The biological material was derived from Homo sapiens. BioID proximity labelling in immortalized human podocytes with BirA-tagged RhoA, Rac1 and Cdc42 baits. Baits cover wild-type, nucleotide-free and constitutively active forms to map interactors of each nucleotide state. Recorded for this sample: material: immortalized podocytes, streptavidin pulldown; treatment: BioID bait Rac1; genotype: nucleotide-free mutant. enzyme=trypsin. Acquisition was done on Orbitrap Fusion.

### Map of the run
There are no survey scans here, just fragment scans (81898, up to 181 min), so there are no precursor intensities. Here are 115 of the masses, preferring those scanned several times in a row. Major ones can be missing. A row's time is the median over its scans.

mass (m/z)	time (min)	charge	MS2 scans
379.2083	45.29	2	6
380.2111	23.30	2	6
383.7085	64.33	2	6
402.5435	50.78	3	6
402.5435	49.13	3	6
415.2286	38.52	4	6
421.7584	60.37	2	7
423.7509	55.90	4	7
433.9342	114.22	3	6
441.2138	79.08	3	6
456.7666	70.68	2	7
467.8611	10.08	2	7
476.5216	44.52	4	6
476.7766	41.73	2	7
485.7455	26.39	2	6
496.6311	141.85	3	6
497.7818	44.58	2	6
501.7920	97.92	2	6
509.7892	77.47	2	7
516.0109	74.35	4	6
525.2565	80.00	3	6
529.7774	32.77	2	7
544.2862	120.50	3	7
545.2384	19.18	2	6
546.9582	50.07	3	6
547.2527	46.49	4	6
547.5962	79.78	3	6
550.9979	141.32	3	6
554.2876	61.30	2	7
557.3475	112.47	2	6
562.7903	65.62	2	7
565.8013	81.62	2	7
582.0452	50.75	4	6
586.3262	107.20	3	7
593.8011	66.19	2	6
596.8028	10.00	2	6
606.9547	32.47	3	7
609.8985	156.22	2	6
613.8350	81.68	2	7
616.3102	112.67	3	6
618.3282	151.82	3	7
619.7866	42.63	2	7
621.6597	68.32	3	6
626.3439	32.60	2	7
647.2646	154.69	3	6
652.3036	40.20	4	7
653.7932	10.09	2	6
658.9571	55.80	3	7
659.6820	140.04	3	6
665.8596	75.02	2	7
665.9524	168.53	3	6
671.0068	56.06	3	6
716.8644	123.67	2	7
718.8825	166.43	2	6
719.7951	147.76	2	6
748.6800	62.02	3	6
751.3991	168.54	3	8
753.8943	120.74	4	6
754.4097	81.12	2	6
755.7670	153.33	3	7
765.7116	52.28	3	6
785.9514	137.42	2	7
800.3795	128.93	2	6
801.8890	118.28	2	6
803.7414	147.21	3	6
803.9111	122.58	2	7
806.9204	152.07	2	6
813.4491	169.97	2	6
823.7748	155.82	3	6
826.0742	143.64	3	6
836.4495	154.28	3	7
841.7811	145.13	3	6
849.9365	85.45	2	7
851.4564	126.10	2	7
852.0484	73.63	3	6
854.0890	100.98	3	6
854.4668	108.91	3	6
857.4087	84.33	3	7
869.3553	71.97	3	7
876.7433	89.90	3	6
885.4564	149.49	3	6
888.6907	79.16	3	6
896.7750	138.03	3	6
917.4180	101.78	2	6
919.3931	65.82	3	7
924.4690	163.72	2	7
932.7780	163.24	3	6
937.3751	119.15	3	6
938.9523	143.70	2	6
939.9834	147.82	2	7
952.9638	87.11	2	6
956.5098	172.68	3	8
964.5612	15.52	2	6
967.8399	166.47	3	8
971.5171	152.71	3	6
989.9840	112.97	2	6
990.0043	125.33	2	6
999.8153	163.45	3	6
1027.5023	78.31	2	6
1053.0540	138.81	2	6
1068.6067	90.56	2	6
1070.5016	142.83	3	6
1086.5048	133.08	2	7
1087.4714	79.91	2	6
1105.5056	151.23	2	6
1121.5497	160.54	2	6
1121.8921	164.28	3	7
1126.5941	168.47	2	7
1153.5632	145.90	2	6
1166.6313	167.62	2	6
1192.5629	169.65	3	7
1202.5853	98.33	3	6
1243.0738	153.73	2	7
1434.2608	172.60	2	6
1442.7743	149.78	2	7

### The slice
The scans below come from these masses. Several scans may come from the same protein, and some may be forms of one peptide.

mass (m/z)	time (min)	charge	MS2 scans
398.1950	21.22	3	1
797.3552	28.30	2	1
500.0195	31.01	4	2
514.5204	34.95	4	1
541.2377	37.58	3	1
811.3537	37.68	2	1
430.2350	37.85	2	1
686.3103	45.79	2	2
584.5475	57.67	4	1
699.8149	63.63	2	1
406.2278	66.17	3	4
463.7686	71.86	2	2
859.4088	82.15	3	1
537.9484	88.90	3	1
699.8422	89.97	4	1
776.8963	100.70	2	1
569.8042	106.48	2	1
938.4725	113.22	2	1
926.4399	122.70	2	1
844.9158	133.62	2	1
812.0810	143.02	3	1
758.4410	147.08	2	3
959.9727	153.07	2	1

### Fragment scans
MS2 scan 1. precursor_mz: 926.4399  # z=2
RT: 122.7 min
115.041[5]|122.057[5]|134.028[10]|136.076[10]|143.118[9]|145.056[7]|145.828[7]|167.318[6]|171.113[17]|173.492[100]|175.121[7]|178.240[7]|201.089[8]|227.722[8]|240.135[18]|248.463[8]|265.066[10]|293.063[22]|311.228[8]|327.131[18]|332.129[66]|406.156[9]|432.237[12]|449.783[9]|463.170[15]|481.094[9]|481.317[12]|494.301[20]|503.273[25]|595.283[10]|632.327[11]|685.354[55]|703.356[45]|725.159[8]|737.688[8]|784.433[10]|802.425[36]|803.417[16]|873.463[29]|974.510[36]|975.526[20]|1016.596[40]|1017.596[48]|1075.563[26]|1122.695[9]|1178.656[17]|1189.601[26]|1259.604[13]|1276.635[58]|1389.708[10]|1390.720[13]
Peak annotations:
175.121: y1 +R
432.237: y3 +WA
503.273: y4 +A
703.356: y6 +AE
802.425: y7 +V
873.463: y8 +A
974.510: y9 +T
1075.563: y10 +T
1189.601: y11 +N
1276.635: y12 +S
1389.708: y13 +L
171.113: b2 +AV
332.129: b3 +C(cm)
463.170: b4 +M
1259.604: y12-NH3
143.118: a2
201.089: int AE
265.066: int C(cm)M-CO
293.063: int C(cm)M
1390.720: y13 iso1
Peptide call: AVC(cm)MLSNTTAVAEAWAR [firm, 99%]
Source protein: Tubulin alpha-1C chain (TUBA1C, Q9BQE3)

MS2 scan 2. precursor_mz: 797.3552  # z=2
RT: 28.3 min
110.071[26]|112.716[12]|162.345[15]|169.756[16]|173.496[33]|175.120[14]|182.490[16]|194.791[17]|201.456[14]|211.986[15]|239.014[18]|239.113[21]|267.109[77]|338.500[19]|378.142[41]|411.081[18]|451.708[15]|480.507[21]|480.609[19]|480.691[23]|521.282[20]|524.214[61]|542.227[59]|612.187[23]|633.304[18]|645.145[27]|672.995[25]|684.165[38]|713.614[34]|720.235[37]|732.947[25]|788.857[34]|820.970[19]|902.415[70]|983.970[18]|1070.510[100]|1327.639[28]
Peak annotations:
175.120: y1 +R
902.415: y8
451.708: y8^2
1070.510: y10 +PA
267.109: b2 +HE
524.214: b4 +EQ
378.142: b3-H2O
239.113: a2
788.857: prec-NH3^2
110.071: imm. H
Peptide call: HEEQPAPGYDTHGR [good, 90%]
Source protein: Tight junction protein 1 (TJP1, Q07157)

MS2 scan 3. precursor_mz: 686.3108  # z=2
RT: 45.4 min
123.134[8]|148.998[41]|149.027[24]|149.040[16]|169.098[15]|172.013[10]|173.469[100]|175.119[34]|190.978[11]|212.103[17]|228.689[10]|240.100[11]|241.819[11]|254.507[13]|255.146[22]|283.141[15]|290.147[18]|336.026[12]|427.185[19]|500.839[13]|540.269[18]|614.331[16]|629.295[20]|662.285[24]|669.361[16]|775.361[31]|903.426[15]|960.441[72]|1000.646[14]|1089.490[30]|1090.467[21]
Peak annotations:
175.119: y1 +R
290.147: y2 +D
662.285: y5 +QEN(deam)
775.361: y6 +L
903.426: y7 +Q
960.441: y8 +G
1089.490: y9 +E
629.295: y11^2 +PA
212.103: b3 +GGP
283.141: b4 +A
255.146: a4
Peptide call: GGPAEGQLQEN(deam)DR [good, 95%]
Source protein: Tight junction protein 1 (TJP1, Q07157)

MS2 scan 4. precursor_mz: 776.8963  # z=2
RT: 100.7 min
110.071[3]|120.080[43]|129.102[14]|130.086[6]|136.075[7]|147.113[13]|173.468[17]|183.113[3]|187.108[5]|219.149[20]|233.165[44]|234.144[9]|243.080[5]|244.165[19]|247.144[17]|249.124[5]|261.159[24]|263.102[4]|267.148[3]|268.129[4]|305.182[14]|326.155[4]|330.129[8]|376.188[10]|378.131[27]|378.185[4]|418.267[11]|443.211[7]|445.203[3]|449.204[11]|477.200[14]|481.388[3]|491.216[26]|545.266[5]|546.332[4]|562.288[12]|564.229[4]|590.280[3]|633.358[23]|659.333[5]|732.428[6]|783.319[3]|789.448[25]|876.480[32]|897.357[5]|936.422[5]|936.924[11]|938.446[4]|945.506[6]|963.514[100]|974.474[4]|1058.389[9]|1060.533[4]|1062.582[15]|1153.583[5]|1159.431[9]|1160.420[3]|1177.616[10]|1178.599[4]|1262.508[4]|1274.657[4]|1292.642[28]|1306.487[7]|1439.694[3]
Peak annotations:
147.113: y1 +K
234.144: y2 +S
305.182: y3 +A
418.267: y4 +L
546.332: y5 +Q
633.358: y6 +S
732.428: y7 +V
789.448: y8 +G
876.480: y9 +S
963.514: y10 +S
1062.582: y11 +V
1177.616: y12 +D
1292.642: y13 +D
1439.694: y14 +F
261.159: b2 +IF
376.188: b3 +D
491.216: b4 +D
590.280: b5 +V
129.102: y1-H2O
130.086: y1-NH3
945.506: y10-H2O
233.165: a2
562.288: a5
187.108: int VS
263.102: int FD
330.129: int DDV
378.131: int FDD
477.200: int FDDV
120.080: imm. F
Peptide call: IFDDVSSGVSQLASK [firm, 99%]
Source protein: ADP-ribosylation factor GTPase-activating protein 1 (ARFGAP1, Q8N6T3)

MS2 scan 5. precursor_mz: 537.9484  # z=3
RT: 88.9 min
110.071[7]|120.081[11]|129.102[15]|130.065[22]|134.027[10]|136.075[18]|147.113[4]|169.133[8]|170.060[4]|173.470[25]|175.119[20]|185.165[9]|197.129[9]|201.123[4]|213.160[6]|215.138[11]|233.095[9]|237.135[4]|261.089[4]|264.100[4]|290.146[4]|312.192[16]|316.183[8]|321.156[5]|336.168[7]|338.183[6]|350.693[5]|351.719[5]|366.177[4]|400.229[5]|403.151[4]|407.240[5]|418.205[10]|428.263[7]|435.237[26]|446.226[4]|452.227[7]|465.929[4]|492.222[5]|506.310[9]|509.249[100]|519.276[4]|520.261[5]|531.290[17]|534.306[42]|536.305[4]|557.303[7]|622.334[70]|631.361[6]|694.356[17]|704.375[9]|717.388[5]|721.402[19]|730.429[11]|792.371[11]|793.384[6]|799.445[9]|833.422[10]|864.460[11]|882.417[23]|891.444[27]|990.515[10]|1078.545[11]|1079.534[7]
Peak annotations:
175.119: y1 +R
338.183: y2 +Y
452.227: y3 +N
509.249: y4 +G
622.334: y5 +L
721.402: y6 +V
882.417: y7 +C(cm)
1078.545: y9 +PV
197.129: b2 +VP
435.237: b4 +TH
534.306: b5 +V
631.361: b6 +P
316.183: b6^2
730.429: b7 +V
891.444: b8 +C(cm)
446.226: b8^2
990.515: b9 +V
321.156: y2-NH3
492.222: y4-NH3
704.375: y6-NH3
169.133: a2
407.240: a4
506.310: a5
185.165: int VL-CO
213.160: int VL
233.095: int VC(cm)-CO
237.135: int HV
261.089: int VC(cm)
336.168: int PTH
110.071: imm. H
136.075: imm. Y
Peptide call: VPTHVPVC(cm)VLGNYR [firm, 99%]
Source protein: Rab-like protein 6 (RABL6, Q3YEC7)

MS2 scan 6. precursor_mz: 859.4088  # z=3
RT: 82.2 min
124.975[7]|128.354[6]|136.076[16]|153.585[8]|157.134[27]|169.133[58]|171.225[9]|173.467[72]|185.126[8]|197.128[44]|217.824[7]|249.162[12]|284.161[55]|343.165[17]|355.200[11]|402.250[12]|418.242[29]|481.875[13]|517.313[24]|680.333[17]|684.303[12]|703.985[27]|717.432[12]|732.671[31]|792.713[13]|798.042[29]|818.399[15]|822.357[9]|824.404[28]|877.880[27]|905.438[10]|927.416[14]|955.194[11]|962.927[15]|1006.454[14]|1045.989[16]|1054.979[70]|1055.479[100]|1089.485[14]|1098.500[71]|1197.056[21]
Peak annotations:
418.242: y4
517.313: y5 +V
717.432: y7 +TV
822.357: y15^2
877.880: y16^2 +E(-h2o)
927.416: y17^2 +V
962.927: y18^2 +A
1006.454: y19^2 +S
1054.979: y20^2 +P
1098.500: y21^2 +S
798.042: y23^3 +PV
185.126: b2 +AI
1045.989: y20-H2O^2
1089.485: y21-H2O^2
157.134: a2
284.161: int PVS
343.165: int SPSA
355.200: int PSAV
1055.479: y20^2 iso1
Peptide call: AIPVSPSAVE(-h2o)EDEDEDGHTVVATAR [speculative, 10%]; else AIPVSPSAVEED(-h2o)EDEDGHTVVATAR [speculative, 5%]; else AIPVSPSAVEEDED(-h2o)EDGHTVVATAR [speculative, 5%]; else AIPVSPSAVEEDEDED(-h2o)GHTVVATAR [speculative, 5%]
Source protein: Tight junction protein 1 (TJP1, Q07157), if the peptide is right

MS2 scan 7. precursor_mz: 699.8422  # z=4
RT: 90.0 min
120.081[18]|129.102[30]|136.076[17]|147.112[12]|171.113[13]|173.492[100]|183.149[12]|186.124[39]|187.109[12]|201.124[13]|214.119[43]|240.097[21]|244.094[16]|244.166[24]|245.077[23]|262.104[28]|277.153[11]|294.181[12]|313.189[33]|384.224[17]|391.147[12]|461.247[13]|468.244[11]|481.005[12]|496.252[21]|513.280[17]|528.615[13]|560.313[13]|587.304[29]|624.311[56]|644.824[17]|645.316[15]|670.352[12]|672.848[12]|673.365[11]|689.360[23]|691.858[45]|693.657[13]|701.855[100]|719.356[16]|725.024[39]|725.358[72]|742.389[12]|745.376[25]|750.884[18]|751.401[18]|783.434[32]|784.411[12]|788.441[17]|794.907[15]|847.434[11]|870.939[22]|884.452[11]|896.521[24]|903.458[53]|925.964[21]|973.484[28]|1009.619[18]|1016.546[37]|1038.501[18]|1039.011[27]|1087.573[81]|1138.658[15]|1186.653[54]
Peak annotations:
147.112: y1 +K
244.166: y2 +P
187.109: y4^3 +EK(cm)
672.848: y11^2
750.884: y13^2 +GV
1038.501: y18^2
725.024: y19^3 +P
496.252: b5
624.311: b6 +Q
129.102: y1-H2O
742.389: y13-NH3^2
120.081: imm. F
725.358: y19^3 iso1
1039.011: y18^2 iso1
Peptide call: SHSLAQPPEFDSGVETFSIHAEK(cm)PK [speculative, 35%]
Source protein: Tight junction protein 1 (TJP1, Q07157), if the peptide is right

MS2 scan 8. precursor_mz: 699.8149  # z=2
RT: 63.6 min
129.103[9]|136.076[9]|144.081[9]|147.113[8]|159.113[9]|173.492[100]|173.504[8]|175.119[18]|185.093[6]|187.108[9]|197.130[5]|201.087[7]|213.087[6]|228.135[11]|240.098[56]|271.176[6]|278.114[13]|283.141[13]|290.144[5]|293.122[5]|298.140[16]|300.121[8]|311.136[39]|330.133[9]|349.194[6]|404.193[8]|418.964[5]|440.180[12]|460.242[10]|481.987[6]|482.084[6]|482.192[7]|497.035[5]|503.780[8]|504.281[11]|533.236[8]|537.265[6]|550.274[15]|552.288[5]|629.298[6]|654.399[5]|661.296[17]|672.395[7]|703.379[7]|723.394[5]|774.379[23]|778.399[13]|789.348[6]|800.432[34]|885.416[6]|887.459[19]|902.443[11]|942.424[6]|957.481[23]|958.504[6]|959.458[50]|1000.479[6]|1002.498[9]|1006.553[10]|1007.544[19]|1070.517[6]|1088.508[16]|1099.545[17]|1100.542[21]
Peak annotations:
175.119: y1 +R
290.144: y2 +D
404.193: y3 +N
533.236: y4 +E
661.296: y5 +Q
774.379: y6 +L
902.443: y7 +Q
959.458: y8 +G
1088.508: y9 +E
240.098: b3 +(fo)-GGP
311.136: b4 +A
440.180: b5 +E
885.416: y7-NH3
942.424: y8-NH3
293.122: b4-H2O
283.141: a4
298.140: int PAE
Peptide call: (fo)-GGPAEGQLQENDR [good, 90%]
Source protein: Tight junction protein 1 (TJP1, Q07157)

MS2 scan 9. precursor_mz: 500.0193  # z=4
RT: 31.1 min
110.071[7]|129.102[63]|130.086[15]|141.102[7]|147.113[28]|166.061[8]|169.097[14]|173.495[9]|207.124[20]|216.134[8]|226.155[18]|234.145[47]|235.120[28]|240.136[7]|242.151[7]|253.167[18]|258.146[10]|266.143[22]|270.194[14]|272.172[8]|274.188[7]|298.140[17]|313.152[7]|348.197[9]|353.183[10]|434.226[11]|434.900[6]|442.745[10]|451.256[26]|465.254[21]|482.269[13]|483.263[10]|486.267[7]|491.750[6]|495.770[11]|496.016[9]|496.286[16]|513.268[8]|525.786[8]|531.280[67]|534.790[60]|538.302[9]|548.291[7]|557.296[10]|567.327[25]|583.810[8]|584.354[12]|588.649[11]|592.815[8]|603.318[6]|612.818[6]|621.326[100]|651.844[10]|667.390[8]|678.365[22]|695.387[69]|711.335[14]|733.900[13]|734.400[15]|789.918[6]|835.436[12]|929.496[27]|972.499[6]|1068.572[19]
Peak annotations:
147.113: y1 +K
234.145: y2 +S
434.226: y4 +AE
531.280: y5 +P
266.143: y5^2
442.745: y9^2
486.267: y10^2 +S
1068.572: y11 +P
534.790: y11^2
603.318: y12^2 +H
651.844: y13^2 +P
434.900: y13^3
270.194: b2 +LR
496.286: b4 +PE
567.327: b5 +A
695.387: b6 +Q
348.197: b6^2
929.496: b8 +PH
465.254: b8^2
557.296: b10^2 +PS
592.815: b11^2 +A
621.326: b12^2 +G
733.900: b14^2 +PK
588.649: b17^3 +PAE
129.102: y1-H2O
130.086: y1-NH3
216.134: y2-H2O
513.268: y5-H2O
525.786: y11-H2O^2
253.167: b2-NH3
240.136: b4-NH3^2
678.365: b6-NH3
548.291: b10-H2O^2
583.810: b11-H2O^2
612.818: b12-NH3^2
667.390: a6
495.770: prec-NH3^4
141.102: int PA-CO
169.097: int PA
207.124: int PH-CO
226.155: int PK
235.120: int PH
298.140: int PEA
313.152: int PSAG
538.302: int PSAGPK
110.071: imm. H
734.400: b14^2 iso1
Peptide call: LRPEAQPHPSAGPKPAESK [firm, 99%]
Source protein: Tight junction protein 1 (TJP1, Q07157)

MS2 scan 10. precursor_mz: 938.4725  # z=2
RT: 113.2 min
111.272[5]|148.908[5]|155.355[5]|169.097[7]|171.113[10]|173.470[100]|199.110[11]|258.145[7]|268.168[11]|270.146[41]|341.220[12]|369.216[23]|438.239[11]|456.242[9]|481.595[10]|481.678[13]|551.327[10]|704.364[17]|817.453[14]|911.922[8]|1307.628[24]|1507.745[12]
Peak annotations:
704.364: y6
817.453: y7 +L
1307.628: y11
1507.745: y13 +SI
199.110: b2 +TP
270.146: b3 +A
369.216: b4 +V
258.145: y2-H2O
438.239: b5-H2O
551.327: b6-H2O
171.113: a2
341.220: a4
169.097: int PA
268.168: int PAV
Peptide call: TPAVSISC(cm)LELSNNLEK [good, 90%]
Source protein: Proton-coupled zinc antiporter SLC30A1 (SLC30A1, Q9Y6M5)

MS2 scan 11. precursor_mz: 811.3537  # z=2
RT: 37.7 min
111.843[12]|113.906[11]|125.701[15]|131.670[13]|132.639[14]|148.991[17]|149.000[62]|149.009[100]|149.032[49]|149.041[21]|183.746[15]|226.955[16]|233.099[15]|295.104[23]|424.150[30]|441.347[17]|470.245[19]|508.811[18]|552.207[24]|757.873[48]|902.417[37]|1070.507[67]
Peak annotations:
470.245: y4
902.417: y8
1070.507: y10 +PA
295.104: b2 +(fo)-HE
424.150: b3 +E
552.207: b4 +Q
Peptide call: (fo)-HEEQPAPGYDTHGR [tentative, 40%]
Source protein: Tight junction protein 1 (TJP1, Q07157), if the peptide is right

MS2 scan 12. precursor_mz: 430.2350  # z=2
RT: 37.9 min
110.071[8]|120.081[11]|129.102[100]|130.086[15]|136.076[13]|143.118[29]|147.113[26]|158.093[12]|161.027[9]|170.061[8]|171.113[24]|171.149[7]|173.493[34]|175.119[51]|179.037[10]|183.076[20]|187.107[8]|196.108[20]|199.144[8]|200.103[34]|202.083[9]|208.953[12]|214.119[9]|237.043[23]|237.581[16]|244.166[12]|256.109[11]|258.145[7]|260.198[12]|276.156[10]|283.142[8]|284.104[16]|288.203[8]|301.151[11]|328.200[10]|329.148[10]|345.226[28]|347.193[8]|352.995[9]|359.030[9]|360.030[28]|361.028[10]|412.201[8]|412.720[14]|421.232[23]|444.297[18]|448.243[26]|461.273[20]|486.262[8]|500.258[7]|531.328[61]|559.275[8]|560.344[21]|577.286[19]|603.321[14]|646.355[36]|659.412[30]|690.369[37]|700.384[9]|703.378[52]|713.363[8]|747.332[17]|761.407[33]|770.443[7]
Peak annotations:
175.119: y1 +R
288.203: y2 +L
345.226: y3 +G
444.297: y4 +V
531.328: y5 +S
646.355: y6 +D
703.378: y7 +G
214.119: b2 +(fo)-KG
329.148: b3 +D
158.093: y1-NH3
328.200: y3-NH3
196.108: b2-H2O
129.102: a1
301.151: a3
421.232: prec-H2O^2
Peptide call: (fo)-KGDSVGLR [good, 90%]
Source protein: Tight junction protein 1 (TJP1, Q07157) (or a close relative)

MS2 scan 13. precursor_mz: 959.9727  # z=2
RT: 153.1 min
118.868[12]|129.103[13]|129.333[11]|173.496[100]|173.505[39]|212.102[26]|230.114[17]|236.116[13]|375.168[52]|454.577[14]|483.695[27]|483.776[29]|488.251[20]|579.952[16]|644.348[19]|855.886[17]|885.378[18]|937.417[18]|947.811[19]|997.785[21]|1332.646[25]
Peak annotations:
1332.646: y12
212.102: b2 +PN
375.168: b3 +Y
488.251: b4 +L
644.348: b6 +VG
Peptide call: PNYLVGANC(cm)VSVLIDHF [good, 90%]
Source protein: Tight junction protein 1 (TJP1, Q07157)

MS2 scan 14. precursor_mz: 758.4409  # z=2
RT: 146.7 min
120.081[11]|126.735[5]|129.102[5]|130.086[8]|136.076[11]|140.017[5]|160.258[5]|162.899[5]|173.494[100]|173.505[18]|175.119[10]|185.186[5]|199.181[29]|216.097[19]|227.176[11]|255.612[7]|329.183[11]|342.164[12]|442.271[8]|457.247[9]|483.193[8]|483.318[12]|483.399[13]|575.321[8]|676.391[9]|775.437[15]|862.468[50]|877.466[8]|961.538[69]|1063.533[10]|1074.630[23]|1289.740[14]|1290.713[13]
Peak annotations:
175.119: y1 +R
575.321: y5
775.437: y7 +SI
862.468: y8 +S
961.538: y9 +V
1074.630: y10 +I
1289.740: y12 +SQ
227.176: b2 +LI
442.271: b4 +SQ
457.247: y4-NH3
199.181: a2
216.097: int SQ
329.183: int ISQ
Peptide call: LISQIVSSITAS(fo)LR [fair, 65%]; else LISQIVSSIT(fo)ASLR [speculative, 20%]
Source protein: Tubulin alpha-1C chain (TUBA1C, Q9BQE3) (or a close relative)

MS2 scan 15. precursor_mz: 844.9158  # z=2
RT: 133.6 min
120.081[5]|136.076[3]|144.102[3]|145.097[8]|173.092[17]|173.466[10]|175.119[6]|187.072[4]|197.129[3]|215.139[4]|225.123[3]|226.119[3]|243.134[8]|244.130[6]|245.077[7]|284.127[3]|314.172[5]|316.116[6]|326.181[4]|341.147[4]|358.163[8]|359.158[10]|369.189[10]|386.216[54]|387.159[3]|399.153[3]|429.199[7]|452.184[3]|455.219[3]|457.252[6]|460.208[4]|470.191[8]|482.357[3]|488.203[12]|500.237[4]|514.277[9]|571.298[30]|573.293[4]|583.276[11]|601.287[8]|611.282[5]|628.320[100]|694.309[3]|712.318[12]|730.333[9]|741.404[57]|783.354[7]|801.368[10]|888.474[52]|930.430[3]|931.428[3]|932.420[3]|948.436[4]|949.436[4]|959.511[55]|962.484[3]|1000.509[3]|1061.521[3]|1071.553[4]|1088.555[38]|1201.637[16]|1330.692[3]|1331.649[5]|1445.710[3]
Peak annotations:
175.119: y1 +R
386.216: y4 +PGG
457.252: y5 +A
514.277: y6 +G
571.298: y7 +G
628.320: y8 +G
741.404: y9 +L
888.474: y10 +F
959.511: y11 +A
1088.555: y12 +E
1201.637: y13 +L
1330.692: y14 +E
1445.710: y15 +D
173.092: b2 +TA
244.130: b3 +A
359.158: b4 +D
488.203: b5 +E
601.287: b6 +L
730.333: b7 +E
801.368: b8 +A
948.436: b9 +F
1061.521: b10 +L
369.189: y4-NH3
226.119: b3-H2O
341.147: b4-H2O
470.191: b5-H2O
583.276: b6-H2O
712.318: b7-H2O
783.354: b8-H2O
930.430: b9-H2O
145.097: a2
460.208: a5
573.293: a6
187.072: int AD
215.139: int EL-CO
225.123: int EL-H2O
243.134: int EL
245.077: int DE
314.172: int LEA
316.116: int ADE
358.163: int DEL
429.199: int ADEL
120.081: imm. F
949.436: b9 iso1
Peptide call: TAADELEAFLGGGAPGGR [firm, 99%]
Source protein: Rab-like protein 6 (RABL6, Q3YEC7)

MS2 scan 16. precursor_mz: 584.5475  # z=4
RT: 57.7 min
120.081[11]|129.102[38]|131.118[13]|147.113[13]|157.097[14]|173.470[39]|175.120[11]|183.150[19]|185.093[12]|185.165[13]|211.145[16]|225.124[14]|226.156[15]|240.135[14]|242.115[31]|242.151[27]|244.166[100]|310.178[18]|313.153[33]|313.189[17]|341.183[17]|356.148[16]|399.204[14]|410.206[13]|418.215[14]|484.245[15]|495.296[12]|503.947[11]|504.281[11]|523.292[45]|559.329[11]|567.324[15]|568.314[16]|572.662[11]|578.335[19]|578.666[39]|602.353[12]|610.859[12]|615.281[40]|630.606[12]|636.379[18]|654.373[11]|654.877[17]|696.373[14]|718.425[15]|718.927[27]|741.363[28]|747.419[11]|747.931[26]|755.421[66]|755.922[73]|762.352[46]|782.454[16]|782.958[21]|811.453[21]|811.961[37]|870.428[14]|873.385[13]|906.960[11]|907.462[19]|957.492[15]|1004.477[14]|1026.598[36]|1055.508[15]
Peak annotations:
147.113: y1 +K
399.204: y3 +HD
615.281: y5 +SE
762.352: y6 +F
906.960: y16^2
185.093: b2 +PS
242.115: b3 +G
313.153: b4 +A
410.206: b5 +P
523.292: b6 +I
636.379: b7 +I
602.353: b13^2
129.102: y1-H2O
873.385: y7-NH3
157.097: a2
495.296: a6
120.081: imm. F
907.462: y16^2 iso1
Peptide call: PSGAPIIGPKPTSQNQFSEHDK [good, 90%]
Source protein: Tight junction protein 1 (TJP1, Q07157)

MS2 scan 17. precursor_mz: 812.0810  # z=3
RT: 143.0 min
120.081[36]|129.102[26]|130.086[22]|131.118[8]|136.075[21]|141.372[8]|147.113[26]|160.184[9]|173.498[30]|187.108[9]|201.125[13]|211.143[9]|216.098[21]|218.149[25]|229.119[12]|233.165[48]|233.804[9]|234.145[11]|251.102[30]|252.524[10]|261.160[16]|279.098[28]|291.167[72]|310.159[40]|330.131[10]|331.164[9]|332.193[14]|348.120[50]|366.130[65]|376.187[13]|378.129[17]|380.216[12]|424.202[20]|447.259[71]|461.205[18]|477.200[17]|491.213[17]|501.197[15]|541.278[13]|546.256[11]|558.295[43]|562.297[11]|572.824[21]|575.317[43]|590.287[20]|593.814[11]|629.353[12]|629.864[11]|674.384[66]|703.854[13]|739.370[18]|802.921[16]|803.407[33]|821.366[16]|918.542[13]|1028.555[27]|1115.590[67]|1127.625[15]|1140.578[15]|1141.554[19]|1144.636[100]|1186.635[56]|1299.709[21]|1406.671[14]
Compared with scan 4, this peptide measures about 881.44 Da heavier. Recurring here: that scan's b2, b3, b4, b5, y1 and y2. Moved by the same mass: that scan's y3 to 1186.635 (y10 here), y4 to 1299.709 (y11 here).
Peak annotations:
147.113: y1 +K
234.145: y2 +S
291.167: y3 +G
447.259: y5 +GV
575.317: y6 +Q
674.384: y7 +V
1028.555: y8 +K(bio)
1115.590: y9 +S
558.295: y9^2
1186.635: y10 +A
593.814: y10^2
1299.709: y11 +L
261.160: b2 +IF
376.187: b3 +D
491.213: b4 +D
590.287: b5 +V
821.366: b8 +SSG
1406.671: b14
129.102: y1-H2O
130.086: y1-NH3
187.108: y4-NH3^2
233.165: a2
216.098: int SQ
330.131: int DDV
331.164: int VSSG
378.129: int FDD
477.200: int FDDV
541.278: int SK(bio)V
120.081: imm. F
Peptide call: IFDDVSSGVSQLASK(bio)VQGVGSK [good, 90%]
Source protein: ADP-ribosylation factor GTPase-activating protein 1 (ARFGAP1, Q8N6T3)

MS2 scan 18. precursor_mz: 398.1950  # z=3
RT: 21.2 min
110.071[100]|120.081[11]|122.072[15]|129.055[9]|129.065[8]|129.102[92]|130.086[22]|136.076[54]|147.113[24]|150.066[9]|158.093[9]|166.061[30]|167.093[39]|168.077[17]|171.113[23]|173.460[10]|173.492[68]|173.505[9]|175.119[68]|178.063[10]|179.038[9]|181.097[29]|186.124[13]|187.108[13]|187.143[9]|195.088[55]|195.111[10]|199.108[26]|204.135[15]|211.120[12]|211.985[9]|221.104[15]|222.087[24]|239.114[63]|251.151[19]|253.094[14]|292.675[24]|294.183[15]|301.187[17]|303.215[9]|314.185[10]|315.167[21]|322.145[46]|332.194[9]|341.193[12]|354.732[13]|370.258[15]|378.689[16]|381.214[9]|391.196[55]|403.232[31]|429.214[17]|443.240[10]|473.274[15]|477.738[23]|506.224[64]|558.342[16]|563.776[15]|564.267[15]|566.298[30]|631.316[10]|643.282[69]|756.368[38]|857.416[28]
Peak annotations:
175.119: y1 +R
391.196: y3 +SE
506.224: y4 +D
643.282: y5 +H
322.145: y5^2
756.368: y6 +L
378.689: y6^2
857.416: y7 +T
429.214: y7^2
477.738: y8^2 +P
239.114: b2 +TH
158.093: y1-NH3
221.104: b2-H2O
211.120: a2
110.071: imm. H
Peptide call: THPTLHDSER [firm, 99%]
Source protein: MARVEL domain-containing protein 2 (MARVELD2, Q8N4S9)

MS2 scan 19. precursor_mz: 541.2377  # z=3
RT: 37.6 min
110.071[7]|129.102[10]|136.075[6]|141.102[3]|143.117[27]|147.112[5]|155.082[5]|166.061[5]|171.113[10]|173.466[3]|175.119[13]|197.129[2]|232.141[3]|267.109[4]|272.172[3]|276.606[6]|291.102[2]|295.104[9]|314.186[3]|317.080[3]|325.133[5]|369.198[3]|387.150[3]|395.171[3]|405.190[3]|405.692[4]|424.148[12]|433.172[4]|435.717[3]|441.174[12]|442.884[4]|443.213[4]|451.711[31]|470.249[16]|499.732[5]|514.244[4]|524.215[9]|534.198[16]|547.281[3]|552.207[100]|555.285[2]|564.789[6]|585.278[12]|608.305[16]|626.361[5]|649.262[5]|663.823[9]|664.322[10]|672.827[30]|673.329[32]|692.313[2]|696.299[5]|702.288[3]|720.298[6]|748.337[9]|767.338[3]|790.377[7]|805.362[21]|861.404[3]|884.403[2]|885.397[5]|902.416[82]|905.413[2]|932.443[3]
Against scan 2, the neutral mass is about 28.00 Da heavier. The peaks in common include scan 2's y1, y8 and y8^2. Moved by the same mass: that scan's b2 to 295.104, b4 to 552.207.
Peak annotations:
175.119: y1 +R
232.141: y2 +G
369.198: y3 +H
470.249: y4 +T
585.278: y5 +D
748.337: y6 +Y
805.362: y7 +G
902.416: y8 +P
451.711: y8^2
166.061: b1 +(fo)-H
295.104: b2 +E
424.148: b3 +E
552.207: b4 +Q
276.606: b4^2
649.262: b5 +P
325.133: b5^2
720.298: b6 +A
884.403: y8-H2O
885.397: y8-NH3
534.198: b4-H2O
702.288: b6-H2O
267.109: a2
524.215: a4
155.082: int PG
387.150: int EEQ
433.172: int PGYD
110.071: imm. H
136.075: imm. Y
Peptide call: (fo)-HEEQPAPGYDTHGR [good, 90%]
Source protein: Tight junction protein 1 (TJP1, Q07157)

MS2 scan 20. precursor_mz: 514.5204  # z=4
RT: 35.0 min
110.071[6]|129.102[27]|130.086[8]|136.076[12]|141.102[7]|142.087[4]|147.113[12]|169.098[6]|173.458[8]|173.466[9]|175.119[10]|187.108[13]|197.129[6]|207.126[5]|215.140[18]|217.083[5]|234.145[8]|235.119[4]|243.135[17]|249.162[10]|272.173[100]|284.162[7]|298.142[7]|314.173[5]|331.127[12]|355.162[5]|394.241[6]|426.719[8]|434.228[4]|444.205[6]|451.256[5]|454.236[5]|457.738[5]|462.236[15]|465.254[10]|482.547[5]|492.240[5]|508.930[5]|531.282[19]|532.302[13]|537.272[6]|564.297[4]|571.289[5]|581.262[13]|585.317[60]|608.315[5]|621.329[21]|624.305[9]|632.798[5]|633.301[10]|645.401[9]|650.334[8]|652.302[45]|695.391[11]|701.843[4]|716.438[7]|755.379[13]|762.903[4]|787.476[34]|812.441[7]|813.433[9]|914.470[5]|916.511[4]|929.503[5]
Peak annotations:
147.113: y1 +K
234.145: y2 +S
434.228: y4 +AE
531.282: y5 +P
454.236: y13^3
284.162: b5^2
695.391: b6 +Q
929.503: b8 +PH
465.254: b8^2
621.329: b12^2
762.903: b14^2 +PK(cm)
508.930: b14^3
129.102: y1-H2O
130.086: y1-NH3
175.119: b3-H2O^2
110.071: imm. H
Peptide call: LRPEAQPHPSAGPK(cm)PAESK [tentative, 40%]
Source protein: Tight junction protein 1 (TJP1, Q07157), if the peptide is right

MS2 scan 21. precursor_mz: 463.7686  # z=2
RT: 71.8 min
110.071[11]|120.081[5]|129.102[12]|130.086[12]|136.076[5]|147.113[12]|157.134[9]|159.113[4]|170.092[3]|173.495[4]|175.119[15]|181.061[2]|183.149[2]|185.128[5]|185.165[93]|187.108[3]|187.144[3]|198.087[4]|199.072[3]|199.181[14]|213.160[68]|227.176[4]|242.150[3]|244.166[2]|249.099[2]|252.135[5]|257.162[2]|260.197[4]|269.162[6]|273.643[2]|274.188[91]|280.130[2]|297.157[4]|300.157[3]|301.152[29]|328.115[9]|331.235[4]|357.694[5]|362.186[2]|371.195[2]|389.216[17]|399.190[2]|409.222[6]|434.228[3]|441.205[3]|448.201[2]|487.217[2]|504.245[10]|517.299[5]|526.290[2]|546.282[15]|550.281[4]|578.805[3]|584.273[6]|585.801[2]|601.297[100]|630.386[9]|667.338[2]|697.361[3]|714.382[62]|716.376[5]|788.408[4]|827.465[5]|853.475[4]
Peak annotations:
175.119: y1 +R
274.188: y2 +V
389.216: y3 +D
504.245: y4 +D
601.297: y5 +P
301.152: y5^2
714.382: y6 +L
357.694: y6^2
827.465: y7 +I
213.160: b2 +VI
257.162: y2-NH3
487.217: y4-NH3
584.273: y5-NH3
697.361: y6-NH3
185.165: a2
199.181: int IL-CO
227.176: int IL
328.115: int PDD
Peptide call: VILPDDVR [firm, 99%]
Source protein: Rab-like protein 6 (RABL6, Q3YEC7)

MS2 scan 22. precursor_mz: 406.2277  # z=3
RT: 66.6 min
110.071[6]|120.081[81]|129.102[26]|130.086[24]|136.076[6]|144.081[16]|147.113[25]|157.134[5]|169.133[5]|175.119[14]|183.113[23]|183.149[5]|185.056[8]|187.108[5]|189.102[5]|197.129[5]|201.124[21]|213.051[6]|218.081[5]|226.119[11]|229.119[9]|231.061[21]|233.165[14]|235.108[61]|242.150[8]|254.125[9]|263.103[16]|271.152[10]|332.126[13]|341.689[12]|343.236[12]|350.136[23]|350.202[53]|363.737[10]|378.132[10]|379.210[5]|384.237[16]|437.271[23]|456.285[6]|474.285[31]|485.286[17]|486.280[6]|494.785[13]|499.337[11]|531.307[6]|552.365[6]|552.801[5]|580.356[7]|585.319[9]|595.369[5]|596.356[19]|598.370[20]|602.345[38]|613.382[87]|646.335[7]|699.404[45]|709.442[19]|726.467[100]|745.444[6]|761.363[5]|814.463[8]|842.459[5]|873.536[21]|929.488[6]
Peak annotations:
147.113: y1 +K
474.285: y4 +DVL
531.307: b4
646.335: b5 +D
129.102: y1-H2O
130.086: y1-NH3
456.285: y4-H2O
120.081: imm. F
Peptide call: FQRVDPDVLK [tentative, 60%]
Source protein: Protein BTG3 (BTG3, Q14201), if the peptide is right

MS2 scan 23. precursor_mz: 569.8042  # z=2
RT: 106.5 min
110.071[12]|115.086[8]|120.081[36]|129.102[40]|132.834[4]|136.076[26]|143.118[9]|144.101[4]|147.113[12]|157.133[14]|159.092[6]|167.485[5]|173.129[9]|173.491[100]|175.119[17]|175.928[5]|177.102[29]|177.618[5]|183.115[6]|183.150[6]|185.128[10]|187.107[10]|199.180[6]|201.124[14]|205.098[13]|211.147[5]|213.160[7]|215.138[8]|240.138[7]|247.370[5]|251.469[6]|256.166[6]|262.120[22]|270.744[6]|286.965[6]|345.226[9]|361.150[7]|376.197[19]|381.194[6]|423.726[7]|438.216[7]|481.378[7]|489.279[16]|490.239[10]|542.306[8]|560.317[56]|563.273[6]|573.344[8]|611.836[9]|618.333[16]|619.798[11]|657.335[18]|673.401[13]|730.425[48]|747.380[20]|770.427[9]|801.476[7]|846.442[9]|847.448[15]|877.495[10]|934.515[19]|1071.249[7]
Peak annotations:
175.119: y1 +R
376.197: y4 +SGG
489.279: y5 +I
560.317: y6 +A
673.401: y7 +I
730.425: y8 +G
877.495: y9 +F
934.515: y10 +G
205.098: b2 +GF
262.120: b3 +G
542.306: y6-H2O
177.102: a2
120.081: imm. F
Peptide call: GFGFGIAISGGR [firm, 99%]
Source protein: Tight junction protein 1 (TJP1, Q07157)

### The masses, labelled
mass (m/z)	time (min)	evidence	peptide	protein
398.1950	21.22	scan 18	THPTLHDSER	MARVELD2
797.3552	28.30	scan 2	HEEQPAPGYDTHGR	TJP1
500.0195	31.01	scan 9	LRPEAQPHPSAGPKPAESK	TJP1
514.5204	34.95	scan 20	LRPEAQPHPSAGPK(cm)PAESK (only a guess)	TJP1, if the peptide is right
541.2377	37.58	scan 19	(fo)-HEEQPAPGYDTHGR	TJP1
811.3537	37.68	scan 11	(fo)-HEEQPAPGYDTHGR (only a guess)	TJP1, if the peptide is right
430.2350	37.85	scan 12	(fo)-KGDSVGLR	TJP1 (or a close relative)
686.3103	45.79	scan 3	GGPAEGQLQEN(deam)DR	TJP1
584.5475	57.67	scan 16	PSGAPIIGPKPTSQNQFSEHDK	TJP1
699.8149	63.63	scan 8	(fo)-GGPAEGQLQENDR	TJP1
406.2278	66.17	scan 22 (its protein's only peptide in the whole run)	FQRVDPDVLK (uncertain)	BTG3, if the peptide is right (rests on one peptide)
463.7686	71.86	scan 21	VILPDDVR	RABL6
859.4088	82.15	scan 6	AIPVSPSAVE(-h2o)EDEDEDGHTVVATAR (only a guess)	TJP1, if the peptide is right
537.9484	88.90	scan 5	VPTHVPVC(cm)VLGNYR	RABL6
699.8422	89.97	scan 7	SHSLAQPPEFDSGVETFSIHAEK(cm)PK (only a guess)	TJP1, if the peptide is right
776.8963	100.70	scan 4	IFDDVSSGVSQLASK	ARFGAP1
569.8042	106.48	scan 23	GFGFGIAISGGR	TJP1
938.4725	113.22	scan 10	TPAVSISC(cm)LELSNNLEK	SLC30A1
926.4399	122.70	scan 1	AVC(cm)MLSNTTAVAEAWAR	TUBA1C
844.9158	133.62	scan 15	TAADELEAFLGGGAPGGR	RABL6
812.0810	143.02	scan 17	IFDDVSSGVSQLASK(bio)VQGVGSK	ARFGAP1
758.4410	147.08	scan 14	LISQIVSSITAS(fo)LR (site uncertain)	TUBA1C (or a close relative)
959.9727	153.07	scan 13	PNYLVGANC(cm)VSVLIDHF	TJP1

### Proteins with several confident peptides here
- Scans 1 and 14: 2 peptides of Tubulin alpha-1C chain (TUBA1C, Q9BQE3). These scans cover residues 230-243 and 374-390 of its 449 residues. 1 of the peptides could also come from a close relative.
- Scans 2, 3, 8, 9, 12, 13, 16, 19 and 23: 7 peptides of Tight junction protein 1 (TJP1, Q07157). These scans cover residues 31-42, 62-74, 429-436, 1157-1189, 1300-1321 and 1732-1748 of its 1748 residues. 1 of the peptides could also come from a close relative. Scans 6, 7, 11 and 20 may belong here too.
- Scans 4 and 17: 2 peptides of ADP-ribosylation factor GTPase-activating protein 1 (ARFGAP1, Q8N6T3). These scans cover residues 264-285 of its 406 residues.
- Scans 5, 15 and 21: 3 peptides of Rab-like protein 6 (RABL6, Q3YEC7). These scans cover residues 165-178, 185-192 and 702-719 of its 729 residues.